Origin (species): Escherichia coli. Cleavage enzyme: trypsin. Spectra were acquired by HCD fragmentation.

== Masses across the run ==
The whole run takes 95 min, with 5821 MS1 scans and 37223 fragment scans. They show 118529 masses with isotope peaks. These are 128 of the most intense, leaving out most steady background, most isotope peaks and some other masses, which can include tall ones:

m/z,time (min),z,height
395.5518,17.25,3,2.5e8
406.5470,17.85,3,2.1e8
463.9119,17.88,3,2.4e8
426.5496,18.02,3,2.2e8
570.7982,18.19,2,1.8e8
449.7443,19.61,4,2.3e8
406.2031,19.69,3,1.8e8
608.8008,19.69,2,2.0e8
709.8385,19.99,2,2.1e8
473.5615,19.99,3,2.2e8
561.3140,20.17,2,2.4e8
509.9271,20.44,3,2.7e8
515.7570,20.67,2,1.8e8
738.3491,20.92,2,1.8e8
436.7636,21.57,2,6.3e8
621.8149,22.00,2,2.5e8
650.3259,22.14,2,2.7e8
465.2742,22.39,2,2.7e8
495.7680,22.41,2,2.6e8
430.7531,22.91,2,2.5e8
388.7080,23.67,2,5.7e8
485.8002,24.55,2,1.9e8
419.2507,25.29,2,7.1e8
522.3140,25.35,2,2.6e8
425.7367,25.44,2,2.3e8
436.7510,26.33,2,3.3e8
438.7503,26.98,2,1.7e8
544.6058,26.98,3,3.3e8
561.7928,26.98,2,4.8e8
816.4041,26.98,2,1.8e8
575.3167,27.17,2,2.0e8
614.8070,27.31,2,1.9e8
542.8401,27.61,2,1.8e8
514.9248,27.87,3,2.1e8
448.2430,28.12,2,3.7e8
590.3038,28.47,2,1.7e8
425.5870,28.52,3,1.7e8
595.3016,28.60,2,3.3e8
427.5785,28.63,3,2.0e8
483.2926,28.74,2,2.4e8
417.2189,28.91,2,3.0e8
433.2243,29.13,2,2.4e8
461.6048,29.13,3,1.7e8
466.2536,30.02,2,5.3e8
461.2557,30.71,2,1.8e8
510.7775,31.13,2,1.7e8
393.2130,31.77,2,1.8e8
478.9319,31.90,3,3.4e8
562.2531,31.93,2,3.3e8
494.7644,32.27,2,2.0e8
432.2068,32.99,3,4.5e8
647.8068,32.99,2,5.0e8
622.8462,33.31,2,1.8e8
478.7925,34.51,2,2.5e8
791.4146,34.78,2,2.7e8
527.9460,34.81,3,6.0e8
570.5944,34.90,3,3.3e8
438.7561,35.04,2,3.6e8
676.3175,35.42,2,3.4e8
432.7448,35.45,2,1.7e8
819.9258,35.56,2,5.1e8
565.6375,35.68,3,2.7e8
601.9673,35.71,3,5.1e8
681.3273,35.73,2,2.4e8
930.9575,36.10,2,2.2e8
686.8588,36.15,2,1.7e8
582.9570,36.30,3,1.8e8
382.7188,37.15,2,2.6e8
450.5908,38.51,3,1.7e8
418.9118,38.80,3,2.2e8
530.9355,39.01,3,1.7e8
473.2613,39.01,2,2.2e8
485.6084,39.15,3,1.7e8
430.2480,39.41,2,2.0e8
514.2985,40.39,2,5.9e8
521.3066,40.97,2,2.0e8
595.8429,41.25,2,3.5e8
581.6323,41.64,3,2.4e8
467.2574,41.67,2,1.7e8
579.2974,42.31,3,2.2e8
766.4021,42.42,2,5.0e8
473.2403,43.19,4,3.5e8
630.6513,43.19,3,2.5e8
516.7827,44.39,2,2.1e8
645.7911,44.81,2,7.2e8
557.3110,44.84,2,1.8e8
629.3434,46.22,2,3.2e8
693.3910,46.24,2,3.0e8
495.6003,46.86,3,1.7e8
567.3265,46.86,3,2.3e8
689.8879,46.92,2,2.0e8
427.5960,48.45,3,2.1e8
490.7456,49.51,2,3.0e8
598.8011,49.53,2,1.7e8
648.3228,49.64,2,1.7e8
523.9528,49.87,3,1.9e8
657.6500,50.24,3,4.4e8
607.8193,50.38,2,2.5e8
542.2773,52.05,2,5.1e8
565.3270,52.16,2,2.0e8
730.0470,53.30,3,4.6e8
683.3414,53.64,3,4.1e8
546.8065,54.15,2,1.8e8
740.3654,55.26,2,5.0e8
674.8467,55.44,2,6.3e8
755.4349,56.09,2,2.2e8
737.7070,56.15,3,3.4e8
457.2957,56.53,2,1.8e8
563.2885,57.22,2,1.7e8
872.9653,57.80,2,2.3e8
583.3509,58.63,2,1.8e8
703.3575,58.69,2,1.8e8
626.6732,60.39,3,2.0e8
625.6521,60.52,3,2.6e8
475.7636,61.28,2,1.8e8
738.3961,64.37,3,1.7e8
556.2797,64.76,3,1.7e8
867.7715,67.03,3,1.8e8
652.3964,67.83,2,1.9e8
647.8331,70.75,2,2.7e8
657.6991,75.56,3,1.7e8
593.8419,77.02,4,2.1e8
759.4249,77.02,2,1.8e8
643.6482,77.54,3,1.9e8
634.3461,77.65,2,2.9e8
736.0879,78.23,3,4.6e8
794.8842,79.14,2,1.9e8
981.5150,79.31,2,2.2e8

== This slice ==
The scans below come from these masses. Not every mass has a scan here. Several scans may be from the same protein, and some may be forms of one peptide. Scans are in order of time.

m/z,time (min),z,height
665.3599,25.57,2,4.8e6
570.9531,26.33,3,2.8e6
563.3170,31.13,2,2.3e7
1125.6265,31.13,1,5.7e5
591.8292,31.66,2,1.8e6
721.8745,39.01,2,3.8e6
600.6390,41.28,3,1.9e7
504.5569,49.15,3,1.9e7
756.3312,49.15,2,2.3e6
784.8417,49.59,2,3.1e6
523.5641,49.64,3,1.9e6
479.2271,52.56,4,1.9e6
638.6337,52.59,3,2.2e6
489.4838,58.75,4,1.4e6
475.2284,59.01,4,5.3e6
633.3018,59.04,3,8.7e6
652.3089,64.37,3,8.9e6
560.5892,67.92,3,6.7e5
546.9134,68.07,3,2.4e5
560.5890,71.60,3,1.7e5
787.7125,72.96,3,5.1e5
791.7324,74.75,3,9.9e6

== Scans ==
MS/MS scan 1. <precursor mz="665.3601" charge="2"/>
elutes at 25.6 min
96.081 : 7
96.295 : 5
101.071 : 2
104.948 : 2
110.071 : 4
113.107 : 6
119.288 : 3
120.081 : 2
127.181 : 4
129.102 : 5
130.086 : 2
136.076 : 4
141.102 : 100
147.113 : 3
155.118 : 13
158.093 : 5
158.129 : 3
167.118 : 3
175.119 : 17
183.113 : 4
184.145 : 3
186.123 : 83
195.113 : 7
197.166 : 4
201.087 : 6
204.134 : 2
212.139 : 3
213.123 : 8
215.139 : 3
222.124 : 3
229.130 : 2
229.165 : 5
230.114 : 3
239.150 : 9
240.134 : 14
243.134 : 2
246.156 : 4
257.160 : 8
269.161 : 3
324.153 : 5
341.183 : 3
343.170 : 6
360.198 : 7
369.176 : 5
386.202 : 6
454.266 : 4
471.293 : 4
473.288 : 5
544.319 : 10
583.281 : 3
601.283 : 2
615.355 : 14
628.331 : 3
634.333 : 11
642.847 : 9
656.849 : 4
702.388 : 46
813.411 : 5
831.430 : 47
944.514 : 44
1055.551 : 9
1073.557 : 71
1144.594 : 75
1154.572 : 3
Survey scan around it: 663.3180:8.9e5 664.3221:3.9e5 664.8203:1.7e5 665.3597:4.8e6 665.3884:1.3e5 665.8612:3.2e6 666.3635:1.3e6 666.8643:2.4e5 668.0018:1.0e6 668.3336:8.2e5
Assignment: (+57.02)-KAELESAALNAR
Confidence: 85%
Fragment assignments: 175.12 -> y1, 246.16 -> y2, 360.20 -> y3, 544.32 -> y5, 615.36 -> y6, 702.39 -> y7, 831.43 -> y8, 944.51 -> y9, 1073.56 -> y10, 1144.59 -> y11, 186.12 -> b1, 257.16 -> b2, 386.20 -> b3, 628.33 -> b5, 158.09 -> y1-NH3, 229.13 -> y2-NH3, 343.17 -> y3-NH3, 1055.55 -> y10-H2O, 239.15 -> b2-H2O, 240.13 -> b2-NH3, 369.18 -> b3-NH3, 158.13 -> a1, 229.17 -> a2, 656.85 -> precursor-NH3++, 201.09 -> int. AE, 215.14 -> int. EL-CO, 230.11 -> int. SAA, 243.13 -> int. EL

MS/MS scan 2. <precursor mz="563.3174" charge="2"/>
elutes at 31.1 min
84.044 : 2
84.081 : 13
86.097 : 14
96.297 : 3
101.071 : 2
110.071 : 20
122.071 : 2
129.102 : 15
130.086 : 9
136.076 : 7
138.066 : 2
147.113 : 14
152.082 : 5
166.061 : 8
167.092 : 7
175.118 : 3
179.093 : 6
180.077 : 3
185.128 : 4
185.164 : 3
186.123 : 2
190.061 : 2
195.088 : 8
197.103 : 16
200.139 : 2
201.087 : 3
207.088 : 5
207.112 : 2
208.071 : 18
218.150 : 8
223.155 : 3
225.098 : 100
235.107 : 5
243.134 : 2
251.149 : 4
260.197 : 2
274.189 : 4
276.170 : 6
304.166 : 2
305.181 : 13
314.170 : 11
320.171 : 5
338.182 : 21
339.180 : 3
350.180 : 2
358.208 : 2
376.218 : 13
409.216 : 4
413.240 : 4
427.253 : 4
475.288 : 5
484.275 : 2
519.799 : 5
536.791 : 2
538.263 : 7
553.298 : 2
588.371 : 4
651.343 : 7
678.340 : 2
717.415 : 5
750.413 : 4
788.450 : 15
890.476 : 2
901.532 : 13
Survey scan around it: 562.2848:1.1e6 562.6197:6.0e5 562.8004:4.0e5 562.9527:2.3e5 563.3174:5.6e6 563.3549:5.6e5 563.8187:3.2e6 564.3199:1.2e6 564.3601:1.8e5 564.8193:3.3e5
Assignment: SHLAELVASAK
Confidence: 99%
Fragment assignments: 147.11 -> y1, 218.15 -> y2, 305.18 -> y3, 376.22 -> y4, 475.29 -> y5, 588.37 -> y6, 717.42 -> y7, 788.45 -> y8, 901.53 -> y9, 519.80 -> y10++, 225.10 -> b2, 338.18 -> b3, 409.22 -> b4, 538.26 -> b5, 651.34 -> b6, 750.41 -> b7, 129.10 -> y1-H2O, 130.09 -> y1-NH3, 200.14 -> y2-H2O, 358.21 -> y4-H2O, 207.09 -> b2-H2O, 320.17 -> b3-H2O, 890.48 -> b9-H2O, 197.10 -> a2, 185.13 -> int. LA, 201.09 -> int. AE, 223.16 -> int. HL-CO, 243.13 -> int. EL, 251.15 -> int. HL, 314.17 -> int. LAE, 413.24 -> int. AELV, 427.25 -> int. LAEL, 84.04 -> imm. E-H2O, 84.08 -> imm. K-NH3, 86.10 -> imm. L/I, 110.07 -> imm. H

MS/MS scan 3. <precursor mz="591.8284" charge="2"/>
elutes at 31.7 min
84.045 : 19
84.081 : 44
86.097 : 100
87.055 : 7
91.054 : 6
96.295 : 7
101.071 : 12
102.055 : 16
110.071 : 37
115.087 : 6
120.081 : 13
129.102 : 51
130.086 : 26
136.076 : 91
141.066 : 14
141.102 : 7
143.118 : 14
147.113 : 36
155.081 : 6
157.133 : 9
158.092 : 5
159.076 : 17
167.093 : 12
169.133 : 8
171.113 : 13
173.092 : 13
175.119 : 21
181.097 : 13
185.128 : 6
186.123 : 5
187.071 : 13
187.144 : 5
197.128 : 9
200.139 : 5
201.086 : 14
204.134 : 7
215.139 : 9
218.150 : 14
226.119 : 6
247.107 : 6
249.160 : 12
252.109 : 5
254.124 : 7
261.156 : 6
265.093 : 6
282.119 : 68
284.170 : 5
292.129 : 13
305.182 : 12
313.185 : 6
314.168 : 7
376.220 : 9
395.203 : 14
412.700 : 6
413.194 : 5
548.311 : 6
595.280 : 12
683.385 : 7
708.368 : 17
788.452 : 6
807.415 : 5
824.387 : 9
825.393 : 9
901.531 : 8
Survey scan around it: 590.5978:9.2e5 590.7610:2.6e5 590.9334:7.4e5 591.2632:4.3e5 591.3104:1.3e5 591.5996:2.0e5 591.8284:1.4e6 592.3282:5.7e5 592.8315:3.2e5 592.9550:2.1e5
Relative to scan 2, this peptide measures about 57.02 Da heavier. The peaks in common include scan 2's y1, y2, y3, y4, y8 and y9. Moved by the same mass, divided by the ion's charge: that scan's b2 to 282.12, b3 to 395.20, b5 to 595.28, b6 to 708.37, y10++ to 548.31.
Assignment: SH(+57.02)LAELVASAK
Confidence: 60%
Next best: (+57.02)-SHLAELVASAK (10%)
The fragments leave the site open.
Fragment assignments, taking the likeliest candidate: 147.11 -> y1, 218.15 -> y2, 305.18 -> y3, 376.22 -> y4, 788.45 -> y8, 901.53 -> y9, 548.31 -> y10++, 282.12 -> b2, 395.20 -> b3, 595.28 -> b5, 708.37 -> b6, 129.10 -> y1-H2O, 130.09 -> y1-NH3, 200.14 -> y2-H2O, 254.12 -> a2, 314.17 -> int. LAE, 84.05 -> imm. E-H2O, 84.08 -> imm. K-NH3, 86.10 -> imm. L/I, 102.06 -> imm. E, 110.07 -> imm. H

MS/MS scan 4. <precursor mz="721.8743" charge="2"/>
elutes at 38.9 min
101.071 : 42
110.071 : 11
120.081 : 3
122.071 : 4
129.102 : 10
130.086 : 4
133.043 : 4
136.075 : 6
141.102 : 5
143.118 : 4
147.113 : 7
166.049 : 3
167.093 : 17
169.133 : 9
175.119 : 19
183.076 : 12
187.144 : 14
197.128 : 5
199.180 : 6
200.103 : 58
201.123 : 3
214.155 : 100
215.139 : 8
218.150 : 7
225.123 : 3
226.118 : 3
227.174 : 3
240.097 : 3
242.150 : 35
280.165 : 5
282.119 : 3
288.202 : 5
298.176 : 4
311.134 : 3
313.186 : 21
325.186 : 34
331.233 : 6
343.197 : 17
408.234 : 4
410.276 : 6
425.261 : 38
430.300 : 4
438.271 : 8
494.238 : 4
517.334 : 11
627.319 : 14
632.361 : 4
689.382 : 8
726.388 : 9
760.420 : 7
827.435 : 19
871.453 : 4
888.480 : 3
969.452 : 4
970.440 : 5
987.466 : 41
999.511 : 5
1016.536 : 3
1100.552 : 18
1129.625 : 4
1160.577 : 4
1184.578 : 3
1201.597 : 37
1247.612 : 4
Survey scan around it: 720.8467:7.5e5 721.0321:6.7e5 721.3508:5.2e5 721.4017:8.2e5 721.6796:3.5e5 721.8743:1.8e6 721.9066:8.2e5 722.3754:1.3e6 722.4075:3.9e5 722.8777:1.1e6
Assignment: (+57.02)-ALTIC(+57.02)TVSDHIR
Confidence: 65%
Fragment assignments: 175.12 -> y1, 288.20 -> y2, 425.26 -> y3, 627.32 -> y5, 726.39 -> y6, 827.44 -> y7, 987.47 -> y8, 494.24 -> y8++, 1100.55 -> y9, 1201.60 -> y10, 242.15 -> b2, 343.20 -> b3, 408.23 -> y3-NH3, 969.45 -> y8-H2O, 970.44 -> y8-NH3, 1184.58 -> y10-NH3, 325.19 -> b3-H2O, 438.27 -> b4-H2O, 101.07 -> a1, 214.16 -> a2, 187.14 -> int. LT-CO, 197.13 -> int. LT-H2O, 201.12 -> int. TV, 215.14 -> int. LT, 110.07 -> imm. H, 133.04 -> imm. C(cam)

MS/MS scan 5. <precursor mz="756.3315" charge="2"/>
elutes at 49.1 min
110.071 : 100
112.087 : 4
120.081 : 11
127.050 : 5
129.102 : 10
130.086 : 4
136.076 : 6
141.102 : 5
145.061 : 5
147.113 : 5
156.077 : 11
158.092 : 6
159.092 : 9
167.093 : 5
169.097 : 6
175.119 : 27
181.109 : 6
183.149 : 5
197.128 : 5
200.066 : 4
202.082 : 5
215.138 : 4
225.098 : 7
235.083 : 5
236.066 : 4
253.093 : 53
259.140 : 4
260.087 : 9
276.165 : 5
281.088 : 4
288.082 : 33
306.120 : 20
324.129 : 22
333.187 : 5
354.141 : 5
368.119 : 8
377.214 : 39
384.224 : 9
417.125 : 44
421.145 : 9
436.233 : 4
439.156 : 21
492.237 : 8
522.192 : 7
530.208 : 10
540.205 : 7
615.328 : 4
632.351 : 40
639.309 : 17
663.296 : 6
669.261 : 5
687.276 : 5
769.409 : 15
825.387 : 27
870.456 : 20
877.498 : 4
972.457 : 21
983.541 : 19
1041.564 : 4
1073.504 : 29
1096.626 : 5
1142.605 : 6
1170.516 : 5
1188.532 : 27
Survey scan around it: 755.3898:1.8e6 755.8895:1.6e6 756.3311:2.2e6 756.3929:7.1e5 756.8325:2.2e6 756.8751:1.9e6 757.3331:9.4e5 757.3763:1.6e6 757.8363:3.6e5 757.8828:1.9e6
Assignment: ADHDTFWFDTTR
Confidence: 99%
Fragment assignments: 175.12 -> y1, 276.17 -> y2, 377.21 -> y3, 492.24 -> y4, 639.31 -> y5, 825.39 -> y6, 972.46 -> y7, 1073.50 -> y8, 1188.53 -> y9, 663.30 -> y10++, 324.13 -> b3, 439.16 -> b4, 540.21 -> b5, 687.28 -> b6, 158.09 -> y1-NH3, 259.14 -> y2-NH3, 1170.52 -> y9-H2O, 306.12 -> b3-H2O, 421.15 -> b4-H2O, 522.19 -> b5-H2O, 669.26 -> b6-H2O, 225.10 -> int. DH-CO, 253.09 -> int. DH, 354.14 -> int. HDT, 368.12 -> int. DHD, 110.07 -> imm. H, 112.09 -> imm. R-NH3, 120.08 -> imm. F, 159.09 -> imm. W

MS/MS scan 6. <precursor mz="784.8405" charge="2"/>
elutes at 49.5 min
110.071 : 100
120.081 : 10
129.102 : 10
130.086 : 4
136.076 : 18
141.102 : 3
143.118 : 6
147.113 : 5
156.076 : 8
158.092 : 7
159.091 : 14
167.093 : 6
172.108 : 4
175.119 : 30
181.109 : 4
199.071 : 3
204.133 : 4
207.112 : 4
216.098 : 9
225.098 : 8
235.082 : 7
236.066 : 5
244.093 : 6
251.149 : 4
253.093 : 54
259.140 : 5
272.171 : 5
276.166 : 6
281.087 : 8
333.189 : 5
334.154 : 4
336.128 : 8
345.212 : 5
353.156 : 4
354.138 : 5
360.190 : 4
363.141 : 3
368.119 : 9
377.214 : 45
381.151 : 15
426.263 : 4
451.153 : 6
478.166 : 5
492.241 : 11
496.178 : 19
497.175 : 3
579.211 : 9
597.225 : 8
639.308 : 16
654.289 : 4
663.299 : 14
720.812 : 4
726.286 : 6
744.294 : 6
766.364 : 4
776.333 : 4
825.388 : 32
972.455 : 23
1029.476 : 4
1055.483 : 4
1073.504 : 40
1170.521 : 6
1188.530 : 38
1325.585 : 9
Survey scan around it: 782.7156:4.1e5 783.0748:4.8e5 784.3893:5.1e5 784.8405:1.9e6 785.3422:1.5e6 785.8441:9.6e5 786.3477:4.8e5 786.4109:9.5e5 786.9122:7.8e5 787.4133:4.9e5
Relative to scan 5, the neutral mass is about 57.02 Da heavier. Shared peaks include that scan's y3, y4, y5, y6, y7, y8, y9 and y10++. Shifted by that mass: that scan's b3 to 381.15, b4 to 496.18, b5 to 597.23, b6 to 744.29.
Assignment: (+57.02)-ADHDTFWFDTTR
Confidence: 90%
Fragment assignments: 175.12 -> y1, 276.17 -> y2, 377.21 -> y3, 492.24 -> y4, 639.31 -> y5, 825.39 -> y6, 972.46 -> y7, 1073.50 -> y8, 1188.53 -> y9, 1325.59 -> y10, 663.30 -> y10++, 720.81 -> y11++, 244.09 -> b2, 381.15 -> b3, 496.18 -> b4, 597.23 -> b5, 744.29 -> b6, 158.09 -> y1-NH3, 259.14 -> y2-NH3, 360.19 -> y3-NH3, 1170.52 -> y9-H2O, 654.29 -> y10-H2O++, 363.14 -> b3-H2O, 478.17 -> b4-H2O, 579.21 -> b5-H2O, 726.29 -> b6-H2O, 216.10 -> a2, 353.16 -> a3, 776.33 -> precursor-NH3++, 225.10 -> int. DH-CO, 253.09 -> int. DH, 334.15 -> int. FW, 336.13 -> int. HDT-H2O, 354.14 -> int. HDT, 368.12 -> int. DHD, 110.07 -> imm. H, 120.08 -> imm. F, 159.09 -> imm. W

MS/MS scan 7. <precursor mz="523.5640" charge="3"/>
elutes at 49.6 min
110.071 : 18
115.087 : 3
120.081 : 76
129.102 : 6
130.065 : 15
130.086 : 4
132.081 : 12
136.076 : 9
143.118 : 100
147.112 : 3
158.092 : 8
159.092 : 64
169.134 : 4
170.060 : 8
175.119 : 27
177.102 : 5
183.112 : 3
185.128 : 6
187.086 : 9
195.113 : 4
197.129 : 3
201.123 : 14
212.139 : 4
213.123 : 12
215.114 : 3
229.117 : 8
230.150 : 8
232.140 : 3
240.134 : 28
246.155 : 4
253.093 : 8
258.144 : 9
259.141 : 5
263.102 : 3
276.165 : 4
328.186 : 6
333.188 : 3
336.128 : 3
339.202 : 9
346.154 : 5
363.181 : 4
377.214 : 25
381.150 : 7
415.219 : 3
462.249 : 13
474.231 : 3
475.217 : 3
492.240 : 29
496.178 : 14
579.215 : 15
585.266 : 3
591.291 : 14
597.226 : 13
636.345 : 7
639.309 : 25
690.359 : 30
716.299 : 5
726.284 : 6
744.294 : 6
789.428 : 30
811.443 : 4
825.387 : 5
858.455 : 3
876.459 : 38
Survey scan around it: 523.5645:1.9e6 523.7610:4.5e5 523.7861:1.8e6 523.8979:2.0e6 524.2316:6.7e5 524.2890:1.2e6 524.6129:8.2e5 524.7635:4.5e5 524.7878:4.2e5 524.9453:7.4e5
Same neutral mass as scan 6, in a different charge state and at about the same time. The peaks in common include scan 6's b5, b6, y1, y2, y3, y4, y5 and y6.
Assignment: (+57.02)-ADHDTFWFDTTR
Confidence: 60%
Next best: ADH(+57.02)DTFWFDTTR (10%)
The fragments leave the site open.
Fragment assignments, taking the likeliest candidate: 175.12 -> y1, 276.17 -> y2, 377.21 -> y3, 492.24 -> y4, 639.31 -> y5, 825.39 -> y6, 381.15 -> b3, 496.18 -> b4, 597.23 -> b5, 744.29 -> b6, 158.09 -> y1-NH3, 259.14 -> y2-NH3, 474.23 -> y4-H2O, 475.22 -> y4-NH3, 579.22 -> b5-H2O, 726.28 -> b6-H2O, 716.30 -> a6, 253.09 -> int. DH, 263.10 -> int. FD, 110.07 -> imm. H, 120.08 -> imm. F, 159.09 -> imm. W

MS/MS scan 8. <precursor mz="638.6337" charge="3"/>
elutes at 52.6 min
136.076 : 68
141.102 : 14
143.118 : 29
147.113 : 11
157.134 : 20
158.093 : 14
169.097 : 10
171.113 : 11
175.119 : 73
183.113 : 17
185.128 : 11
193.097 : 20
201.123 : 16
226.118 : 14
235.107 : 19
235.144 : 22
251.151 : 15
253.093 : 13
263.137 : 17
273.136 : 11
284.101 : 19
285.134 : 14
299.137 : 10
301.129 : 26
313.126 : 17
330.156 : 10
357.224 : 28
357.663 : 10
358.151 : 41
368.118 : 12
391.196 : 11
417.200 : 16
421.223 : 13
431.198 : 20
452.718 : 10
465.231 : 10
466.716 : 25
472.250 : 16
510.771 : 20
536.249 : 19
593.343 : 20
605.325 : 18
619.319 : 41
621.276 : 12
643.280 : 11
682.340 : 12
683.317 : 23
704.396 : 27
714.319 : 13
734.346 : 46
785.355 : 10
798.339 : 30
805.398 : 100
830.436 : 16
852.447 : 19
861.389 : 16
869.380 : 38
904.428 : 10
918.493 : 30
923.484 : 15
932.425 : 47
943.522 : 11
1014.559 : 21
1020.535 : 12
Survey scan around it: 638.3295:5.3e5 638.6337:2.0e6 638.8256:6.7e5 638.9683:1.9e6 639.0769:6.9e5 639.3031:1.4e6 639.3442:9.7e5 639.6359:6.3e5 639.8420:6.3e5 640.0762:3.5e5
Assignment: FKDHDFAAIADFDM(+15.99)VR
Confidence: 98%
Fragment assignments: 175.12 -> y1, 421.22 -> y3, 536.25 -> y4, 683.32 -> y5, 798.34 -> y6, 869.38 -> y7, 391.20 -> b3, 643.28 -> b5, 861.39 -> b7, 431.20 -> b7++, 932.43 -> b8, 466.72 -> b8++, 158.09 -> y1-NH3, 357.22 -> y3-CH4SO, 472.25 -> y4-CH4SO, 619.32 -> y5-CH4SO, 734.35 -> y6-CH4SO, 904.43 -> a8, 368.12 -> int. DHD

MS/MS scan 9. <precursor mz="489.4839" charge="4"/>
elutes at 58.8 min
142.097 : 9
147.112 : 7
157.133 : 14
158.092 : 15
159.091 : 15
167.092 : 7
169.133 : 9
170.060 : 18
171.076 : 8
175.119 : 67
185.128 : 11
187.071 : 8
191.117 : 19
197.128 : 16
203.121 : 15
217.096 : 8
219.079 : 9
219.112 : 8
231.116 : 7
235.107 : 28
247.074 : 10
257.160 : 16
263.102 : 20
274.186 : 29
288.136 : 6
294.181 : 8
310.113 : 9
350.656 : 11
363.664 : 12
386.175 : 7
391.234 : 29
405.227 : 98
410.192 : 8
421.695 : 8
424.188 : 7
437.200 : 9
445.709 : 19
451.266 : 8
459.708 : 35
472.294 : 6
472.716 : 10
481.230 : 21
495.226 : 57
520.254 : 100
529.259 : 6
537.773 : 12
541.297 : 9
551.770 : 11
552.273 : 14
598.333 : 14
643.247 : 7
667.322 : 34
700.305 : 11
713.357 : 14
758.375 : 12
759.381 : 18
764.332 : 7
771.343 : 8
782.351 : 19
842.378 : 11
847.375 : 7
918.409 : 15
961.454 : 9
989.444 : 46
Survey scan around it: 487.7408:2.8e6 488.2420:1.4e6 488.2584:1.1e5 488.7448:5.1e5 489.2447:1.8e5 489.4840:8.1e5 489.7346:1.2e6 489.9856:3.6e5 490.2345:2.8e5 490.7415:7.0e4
Assignment: (+57.02)-FKDHDFAAIADFDMVR
Confidence: 60%
Next best: FKDH(+57.02)DFAAIADFDMVR (10%)
The fragments leave the site open.
Fragment assignments, taking the likeliest candidate: 175.12 -> y1, 274.19 -> y2, 405.23 -> y3, 520.25 -> y4, 667.32 -> y5, 782.35 -> y6, 700.31 -> b5, 350.66 -> b5++, 847.38 -> b6, 424.19 -> b6++, 918.41 -> b7, 459.71 -> b7++, 989.44 -> b8, 495.23 -> b8++, 551.77 -> b9++, 158.09 -> y1-NH3, 257.16 -> y2-NH3, 764.33 -> y6-H2O, 961.45 -> a8, 157.13 -> int. AI-CO, 185.13 -> int. AI, 187.07 -> int. AD, 191.12 -> int. FA-CO, 203.12 -> int. MV-CO, 219.08 -> int. DM-CO, 219.11 -> int. FA, 231.12 -> int. MV, 235.11 -> int. DF-CO, 247.07 -> int. DM, 263.10 -> int. DF, 552.27 -> b9++ 13C

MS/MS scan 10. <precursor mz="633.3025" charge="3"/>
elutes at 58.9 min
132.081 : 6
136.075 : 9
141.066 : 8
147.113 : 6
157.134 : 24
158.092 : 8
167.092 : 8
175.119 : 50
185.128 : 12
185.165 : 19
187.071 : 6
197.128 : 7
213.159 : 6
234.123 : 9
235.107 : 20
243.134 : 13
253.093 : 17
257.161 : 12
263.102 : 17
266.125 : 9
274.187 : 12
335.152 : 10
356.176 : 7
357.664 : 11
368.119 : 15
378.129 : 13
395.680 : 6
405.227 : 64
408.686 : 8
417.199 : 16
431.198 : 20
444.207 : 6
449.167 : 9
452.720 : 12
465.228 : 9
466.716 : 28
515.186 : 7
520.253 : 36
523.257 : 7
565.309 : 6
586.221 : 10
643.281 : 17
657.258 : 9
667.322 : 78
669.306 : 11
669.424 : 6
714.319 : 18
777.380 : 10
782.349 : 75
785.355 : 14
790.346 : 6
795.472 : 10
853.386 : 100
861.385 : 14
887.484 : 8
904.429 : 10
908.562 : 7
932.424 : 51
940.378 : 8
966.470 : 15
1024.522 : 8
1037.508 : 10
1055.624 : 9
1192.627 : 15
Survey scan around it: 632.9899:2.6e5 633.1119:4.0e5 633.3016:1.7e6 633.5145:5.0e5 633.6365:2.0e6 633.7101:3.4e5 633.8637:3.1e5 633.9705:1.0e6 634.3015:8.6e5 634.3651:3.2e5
Relative to scan 8, this peptide measures about 15.99 Da lighter. The peaks in common include scan 8's b5, b7, b7++, b8, b8++ and y1. Shifted by that mass: that scan's y3 to 405.23, y4 to 520.25, y5 to 667.32, y6 to 782.35, y7 to 853.39.
Assignment: FKDHDFAAIADFDMVR
Confidence: 99%
Fragment assignments: 175.12 -> y1, 274.19 -> y2, 405.23 -> y3, 520.25 -> y4, 667.32 -> y5, 782.35 -> y6, 853.39 -> y7, 966.47 -> y8, 1037.51 -> y9, 643.28 -> b5, 790.35 -> b6, 395.68 -> b6++, 861.39 -> b7, 431.20 -> b7++, 932.42 -> b8, 466.72 -> b8++, 523.26 -> b9++, 158.09 -> y1-NH3, 257.16 -> y2-NH3, 904.43 -> a8, 157.13 -> int. AI-CO, 185.13 -> int. AI, 187.07 -> int. AD, 235.11 -> int. DF-CO, 253.09 -> int. DH, 263.10 -> int. DF, 368.12 -> int. DHD, 378.13 -> int. DFD, 449.17 -> int. ADFD, 515.19 -> int. DHDF

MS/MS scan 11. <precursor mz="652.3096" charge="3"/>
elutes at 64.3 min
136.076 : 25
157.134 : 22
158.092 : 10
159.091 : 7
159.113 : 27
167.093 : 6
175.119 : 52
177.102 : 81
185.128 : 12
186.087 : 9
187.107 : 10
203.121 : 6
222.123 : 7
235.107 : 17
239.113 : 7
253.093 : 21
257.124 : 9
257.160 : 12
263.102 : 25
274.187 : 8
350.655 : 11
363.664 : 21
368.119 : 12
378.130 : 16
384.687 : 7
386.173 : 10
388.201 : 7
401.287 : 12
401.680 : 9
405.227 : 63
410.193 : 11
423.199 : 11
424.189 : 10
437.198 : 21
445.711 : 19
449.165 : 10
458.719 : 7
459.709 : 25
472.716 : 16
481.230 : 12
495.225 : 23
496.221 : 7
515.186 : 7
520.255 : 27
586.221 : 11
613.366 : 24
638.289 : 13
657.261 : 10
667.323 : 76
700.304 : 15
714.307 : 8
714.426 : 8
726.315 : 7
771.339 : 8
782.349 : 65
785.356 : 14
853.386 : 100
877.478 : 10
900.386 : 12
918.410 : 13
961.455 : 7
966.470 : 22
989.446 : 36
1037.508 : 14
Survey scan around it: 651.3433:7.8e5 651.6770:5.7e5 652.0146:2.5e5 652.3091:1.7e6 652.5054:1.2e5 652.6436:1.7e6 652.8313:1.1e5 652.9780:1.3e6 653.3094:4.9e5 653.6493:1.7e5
Relative to scan 10, the neutral mass is about 57.02 Da heavier. Shared peaks include that scan's y2, y3, y4, y5, y6, y7, y8 and y9. Shifted by that mass, divided by the ion's charge: that scan's b5 to 700.30, b6++ to 424.19, b7 to 918.41, b7++ to 459.71, b8 to 989.45.
Assignment: (+57.02)-FKDHDFAAIADFDMVR
Confidence: 60%
Next best: FKDH(+57.02)DFAAIADFDMVR (10%)
The fragments leave the site open.
Fragment assignments, taking the likeliest candidate: 175.12 -> y1, 274.19 -> y2, 405.23 -> y3, 520.26 -> y4, 667.32 -> y5, 782.35 -> y6, 853.39 -> y7, 966.47 -> y8, 1037.51 -> y9, 700.30 -> b5, 350.66 -> b5++, 424.19 -> b6++, 918.41 -> b7, 459.71 -> b7++, 989.45 -> b8, 495.23 -> b8++, 158.09 -> y1-NH3, 257.16 -> y2-NH3, 388.20 -> y3-NH3, 177.10 -> a1, 961.46 -> a8, 157.13 -> int. AI-CO, 185.13 -> int. AI, 235.11 -> int. DF-CO, 253.09 -> int. DH, 263.10 -> int. DF, 368.12 -> int. DHD, 378.13 -> int. DFD, 449.17 -> int. ADFD, 515.19 -> int. DHDF

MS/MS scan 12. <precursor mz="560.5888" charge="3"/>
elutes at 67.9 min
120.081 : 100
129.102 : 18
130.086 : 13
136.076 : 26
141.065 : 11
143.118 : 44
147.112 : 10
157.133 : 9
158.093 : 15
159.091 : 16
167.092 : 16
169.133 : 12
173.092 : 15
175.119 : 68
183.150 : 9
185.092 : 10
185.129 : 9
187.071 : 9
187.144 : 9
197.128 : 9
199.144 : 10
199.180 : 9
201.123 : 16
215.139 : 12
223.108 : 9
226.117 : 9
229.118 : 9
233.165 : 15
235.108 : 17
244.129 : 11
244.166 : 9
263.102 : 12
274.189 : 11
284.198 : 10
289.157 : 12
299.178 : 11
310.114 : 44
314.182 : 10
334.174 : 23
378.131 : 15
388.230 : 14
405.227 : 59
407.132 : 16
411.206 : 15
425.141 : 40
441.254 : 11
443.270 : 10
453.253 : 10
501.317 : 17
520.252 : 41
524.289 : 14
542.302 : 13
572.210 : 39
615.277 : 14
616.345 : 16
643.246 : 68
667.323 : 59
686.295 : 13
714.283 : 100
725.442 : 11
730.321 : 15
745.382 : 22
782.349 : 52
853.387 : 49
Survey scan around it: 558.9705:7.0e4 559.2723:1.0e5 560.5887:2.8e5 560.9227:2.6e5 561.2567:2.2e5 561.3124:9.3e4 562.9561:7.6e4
Against scan 10, this peptide measures about 218.14 Da lighter. Recurring here: that scan's y1, y2, y3, y4, y5, y6 and y7. Shifted by that mass: that scan's b5 to 425.14 (b3 here), b6 to 572.21 (b4 here), b7 to 643.25 (b5 here), b8 to 714.28 (b6 here).
Assignment: (+57.02)-DHDFAAIADFDMVR
Confidence: 65%
Next best: DH(+57.02)DFAAIADFDMVR (5%)
The fragments leave the site open.
Fragment assignments, taking the likeliest candidate: 175.12 -> y1, 274.19 -> y2, 405.23 -> y3, 520.25 -> y4, 667.32 -> y5, 782.35 -> y6, 853.39 -> y7, 310.11 -> b2, 425.14 -> b3, 572.21 -> b4, 643.25 -> b5, 714.28 -> b6, 158.09 -> y1-NH3, 407.13 -> b3-H2O, 157.13 -> int. AI-CO, 185.13 -> int. AI, 187.07 -> int. AD, 235.11 -> int. DF-CO, 263.10 -> int. DF, 378.13 -> int. DFD, 120.08 -> imm. F

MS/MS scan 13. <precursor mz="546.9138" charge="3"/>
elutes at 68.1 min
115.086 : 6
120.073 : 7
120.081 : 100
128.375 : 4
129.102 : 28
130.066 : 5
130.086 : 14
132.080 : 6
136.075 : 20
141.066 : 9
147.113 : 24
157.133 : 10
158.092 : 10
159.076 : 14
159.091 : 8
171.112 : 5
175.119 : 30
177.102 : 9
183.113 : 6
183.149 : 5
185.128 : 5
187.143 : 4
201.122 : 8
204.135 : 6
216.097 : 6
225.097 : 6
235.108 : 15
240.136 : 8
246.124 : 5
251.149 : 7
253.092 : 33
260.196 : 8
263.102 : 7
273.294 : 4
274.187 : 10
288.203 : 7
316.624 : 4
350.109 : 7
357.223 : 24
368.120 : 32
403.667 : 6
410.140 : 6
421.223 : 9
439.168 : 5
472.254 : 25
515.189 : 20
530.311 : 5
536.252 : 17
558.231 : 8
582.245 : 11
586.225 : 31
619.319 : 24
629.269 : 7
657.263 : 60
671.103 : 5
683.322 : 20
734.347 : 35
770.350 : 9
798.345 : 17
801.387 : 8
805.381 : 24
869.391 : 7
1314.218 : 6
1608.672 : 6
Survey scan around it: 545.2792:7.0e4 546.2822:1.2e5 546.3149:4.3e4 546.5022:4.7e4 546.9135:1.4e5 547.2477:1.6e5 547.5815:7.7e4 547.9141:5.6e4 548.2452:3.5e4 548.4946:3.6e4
Against scan 8, the neutral mass is about 275.16 Da lighter. Shared peaks include that scan's y1, y3, y4, y5 and y6. Shifted by that mass: that scan's b5 to 368.12 (b3 here), b7 to 586.23 (b5 here), b8 to 657.26 (b6 here).
Assignment: DHDFAAIADFDM(+15.99)VR
Confidence: 99%
Fragment assignments: 175.12 -> y1, 274.19 -> y2, 421.22 -> y3, 536.25 -> y4, 683.32 -> y5, 798.35 -> y6, 253.09 -> b2, 368.12 -> b3, 515.19 -> b4, 586.23 -> b5, 657.26 -> b6, 770.35 -> b7, 158.09 -> y1-NH3, 357.22 -> y3-CH4SO, 472.25 -> y4-CH4SO, 619.32 -> y5-CH4SO, 734.35 -> y6-CH4SO, 805.38 -> y7-CH4SO, 350.11 -> b3-H2O, 225.10 -> a2, 558.23 -> a5, 629.27 -> a6, 157.13 -> int. AI-CO, 185.13 -> int. AI, 235.11 -> int. DF-CO, 263.10 -> int. DF, 410.14 -> int. FDM(+15.99), 120.08 -> imm. F

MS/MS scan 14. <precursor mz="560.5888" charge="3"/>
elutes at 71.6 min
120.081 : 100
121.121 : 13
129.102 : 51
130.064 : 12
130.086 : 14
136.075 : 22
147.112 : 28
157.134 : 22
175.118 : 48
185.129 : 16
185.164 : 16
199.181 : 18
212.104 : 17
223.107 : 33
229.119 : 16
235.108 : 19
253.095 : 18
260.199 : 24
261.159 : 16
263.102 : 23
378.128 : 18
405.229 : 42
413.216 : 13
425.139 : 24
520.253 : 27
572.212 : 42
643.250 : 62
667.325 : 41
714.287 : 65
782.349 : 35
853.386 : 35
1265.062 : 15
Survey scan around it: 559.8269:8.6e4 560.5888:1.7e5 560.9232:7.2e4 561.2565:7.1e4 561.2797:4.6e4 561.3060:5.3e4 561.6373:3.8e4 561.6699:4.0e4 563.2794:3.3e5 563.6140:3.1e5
Against scan 10, this peptide measures about 218.14 Da lighter. Recurring here: that scan's y1, y3, y4, y5, y6 and y7. Shifted by that mass: that scan's b5 to 425.14 (b3 here), b6 to 572.21 (b4 here), b7 to 643.25 (b5 here), b8 to 714.29 (b6 here).
Assignment: (+57.02)-DHDFAAIADFDMVR
Confidence: 55%
Next best: DHD(+57.02)FAAIADFDMVR (10%)
The fragments leave the site open.
Fragment assignments, taking the likeliest candidate: 175.12 -> y1, 405.23 -> y3, 520.25 -> y4, 667.33 -> y5, 782.35 -> y6, 853.39 -> y7, 425.14 -> b3, 572.21 -> b4, 643.25 -> b5, 714.29 -> b6, 157.13 -> int. AI-CO, 185.13 -> int. AI, 235.11 -> int. DF-CO, 253.10 -> int. HD, 263.10 -> int. DF, 378.13 -> int. DFD, 120.08 -> imm. F

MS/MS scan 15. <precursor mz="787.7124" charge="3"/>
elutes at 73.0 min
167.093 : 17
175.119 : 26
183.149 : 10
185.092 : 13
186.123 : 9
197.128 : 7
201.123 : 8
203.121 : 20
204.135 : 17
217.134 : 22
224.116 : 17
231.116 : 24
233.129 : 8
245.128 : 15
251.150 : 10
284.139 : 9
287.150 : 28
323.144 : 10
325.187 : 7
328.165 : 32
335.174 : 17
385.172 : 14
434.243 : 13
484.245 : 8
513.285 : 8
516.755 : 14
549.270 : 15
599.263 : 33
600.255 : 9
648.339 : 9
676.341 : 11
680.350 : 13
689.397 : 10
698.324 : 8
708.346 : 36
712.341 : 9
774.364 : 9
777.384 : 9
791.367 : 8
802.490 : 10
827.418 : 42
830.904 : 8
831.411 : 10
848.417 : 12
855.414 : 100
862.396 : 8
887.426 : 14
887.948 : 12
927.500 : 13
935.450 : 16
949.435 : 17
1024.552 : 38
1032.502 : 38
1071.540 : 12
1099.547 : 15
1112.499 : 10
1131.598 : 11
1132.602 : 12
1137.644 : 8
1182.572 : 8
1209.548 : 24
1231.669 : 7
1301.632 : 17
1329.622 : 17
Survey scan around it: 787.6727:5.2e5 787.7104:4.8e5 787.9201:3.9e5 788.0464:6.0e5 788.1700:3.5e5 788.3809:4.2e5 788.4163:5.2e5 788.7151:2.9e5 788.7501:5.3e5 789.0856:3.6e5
Assignment: (+57.02)-FRPSYFPFTEPSAEVDVMGK
Confidence: 35%
Fragment assignments: 204.14 -> y2, 335.17 -> y3, 434.24 -> y4, 549.27 -> y5, 648.34 -> y6, 777.38 -> y7, 848.42 -> y8, 935.45 -> y9, 1032.50 -> y10, 516.76 -> y10++, 708.35 -> b5, 855.41 -> b6, 1329.62 -> b10, 186.12 -> y2-H2O, 1182.57 -> b9-H2O, 680.35 -> a5, 827.42 -> a6, 1301.63 -> a10, 385.17 -> int. EPSA, 599.26 -> int. PSAEVD

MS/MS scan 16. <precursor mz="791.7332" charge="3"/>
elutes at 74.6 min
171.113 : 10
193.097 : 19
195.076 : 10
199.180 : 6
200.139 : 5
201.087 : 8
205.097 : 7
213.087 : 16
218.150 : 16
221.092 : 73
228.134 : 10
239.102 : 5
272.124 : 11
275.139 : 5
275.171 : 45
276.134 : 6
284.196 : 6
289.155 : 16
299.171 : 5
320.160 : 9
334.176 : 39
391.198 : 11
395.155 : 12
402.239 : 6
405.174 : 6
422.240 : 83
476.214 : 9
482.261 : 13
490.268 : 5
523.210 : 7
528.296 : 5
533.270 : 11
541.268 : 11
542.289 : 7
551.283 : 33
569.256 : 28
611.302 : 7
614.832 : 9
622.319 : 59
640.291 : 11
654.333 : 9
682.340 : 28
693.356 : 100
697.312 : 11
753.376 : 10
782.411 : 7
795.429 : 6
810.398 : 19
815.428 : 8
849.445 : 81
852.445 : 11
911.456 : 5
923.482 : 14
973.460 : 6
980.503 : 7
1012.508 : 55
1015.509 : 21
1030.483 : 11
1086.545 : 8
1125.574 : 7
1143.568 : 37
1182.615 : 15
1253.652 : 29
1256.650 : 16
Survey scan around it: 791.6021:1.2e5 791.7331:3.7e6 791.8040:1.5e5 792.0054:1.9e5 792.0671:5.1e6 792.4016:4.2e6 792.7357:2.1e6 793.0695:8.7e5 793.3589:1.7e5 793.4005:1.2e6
Assignment: YGILGVEM(+57.02)EAAGIYGVAAEFGAK
Confidence: 15%
Next best: YGILGVEME(+57.02)AAGIYGVAAEFGAK (15%); YGILGVE(+57.02)MEAAGIYGVAAEFGAK (15%)
The fragments leave the site open.
Fragment assignments, taking the likeliest candidate: 218.15 -> y2, 275.17 -> y3, 422.24 -> y4, 551.28 -> y5, 622.32 -> y6, 693.36 -> y7, 849.45 -> y9, 1012.51 -> y10, 1182.62 -> y12, 1253.65 -> y13, 221.09 -> b2, 334.18 -> b3, 200.14 -> y2-H2O, 533.27 -> y5-H2O, 654.33 -> y14-NH3++, 193.10 -> a2, 171.11 -> int. GI, 201.09 -> int. EA, 205.10 -> int. FG, 228.13 -> int. GVA, 272.12 -> int. EAA, 276.13 -> int. FGA, 284.20 -> int. GIL, 299.17 -> int. GVAA, 320.16 -> int. YGV, 391.20 -> int. GIYG, 405.17 -> int. AEFG

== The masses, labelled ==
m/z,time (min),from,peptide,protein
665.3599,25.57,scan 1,(+57.02)-KAELESAALNAR,pheS
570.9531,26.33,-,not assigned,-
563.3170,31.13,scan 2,SHLAELVASAK,pheS
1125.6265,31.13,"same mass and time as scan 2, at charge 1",SHLAELVASAK,pheS
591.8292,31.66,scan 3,SH(+57.02)LAELVASAK (uncertain),"pheS, if the peptide is right"
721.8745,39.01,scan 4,(+57.02)-ALTIC(+57.02)TVSDHIR (uncertain),"deoD, if the peptide is right"
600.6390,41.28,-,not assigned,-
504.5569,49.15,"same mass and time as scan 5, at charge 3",ADHDTFWFDTTR,pheS
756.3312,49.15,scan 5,ADHDTFWFDTTR,pheS
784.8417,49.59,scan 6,(+57.02)-ADHDTFWFDTTR,pheS
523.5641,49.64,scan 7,(+57.02)-ADHDTFWFDTTR (uncertain),"pheS, if the peptide is right"
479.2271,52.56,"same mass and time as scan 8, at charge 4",FKDHDFAAIADFDM(+15.99)VR,deoD
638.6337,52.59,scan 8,FKDHDFAAIADFDM(+15.99)VR,deoD
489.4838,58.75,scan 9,(+57.02)-FKDHDFAAIADFDMVR (uncertain),"deoD, if the peptide is right"
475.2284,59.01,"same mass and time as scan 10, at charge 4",FKDHDFAAIADFDMVR,deoD
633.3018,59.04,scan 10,FKDHDFAAIADFDMVR,deoD
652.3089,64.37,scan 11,(+57.02)-FKDHDFAAIADFDMVR (uncertain),"deoD, if the peptide is right"
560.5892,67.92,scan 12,(+57.02)-DHDFAAIADFDMVR (uncertain),"deoD, if the peptide is right"
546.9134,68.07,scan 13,DHDFAAIADFDM(+15.99)VR,deoD
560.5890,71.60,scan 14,(+57.02)-DHDFAAIADFDMVR (uncertain),"deoD, if the peptide is right"
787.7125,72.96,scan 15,(+57.02)-FRPSYFPFTEPSAEVDVMGK (only a guess),"pheS, if the peptide is right"
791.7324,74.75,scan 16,YGILGVEM(+57.02)EAAGIYGVAAEFGAK (only a guess),"deoD, if the peptide is right"

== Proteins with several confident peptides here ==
- Scans 1, 2, 5 and 6: 3 peptides of Phenylalanine--tRNA ligase alpha subunit (pheS, P08312). These scans cover residues 2-12, 75-86 and 153-164 of its 327 residues. Scans 3, 7 and 15 may belong here too.
- Scans 8, 10 and 13: 2 peptides of Purine nucleoside phosphorylase DeoD-type (deoD, P0ABP9). These scans cover residues 121-136 of its 239 residues. Scans 4, 9, 11, 12, 14 and 16 may belong here too.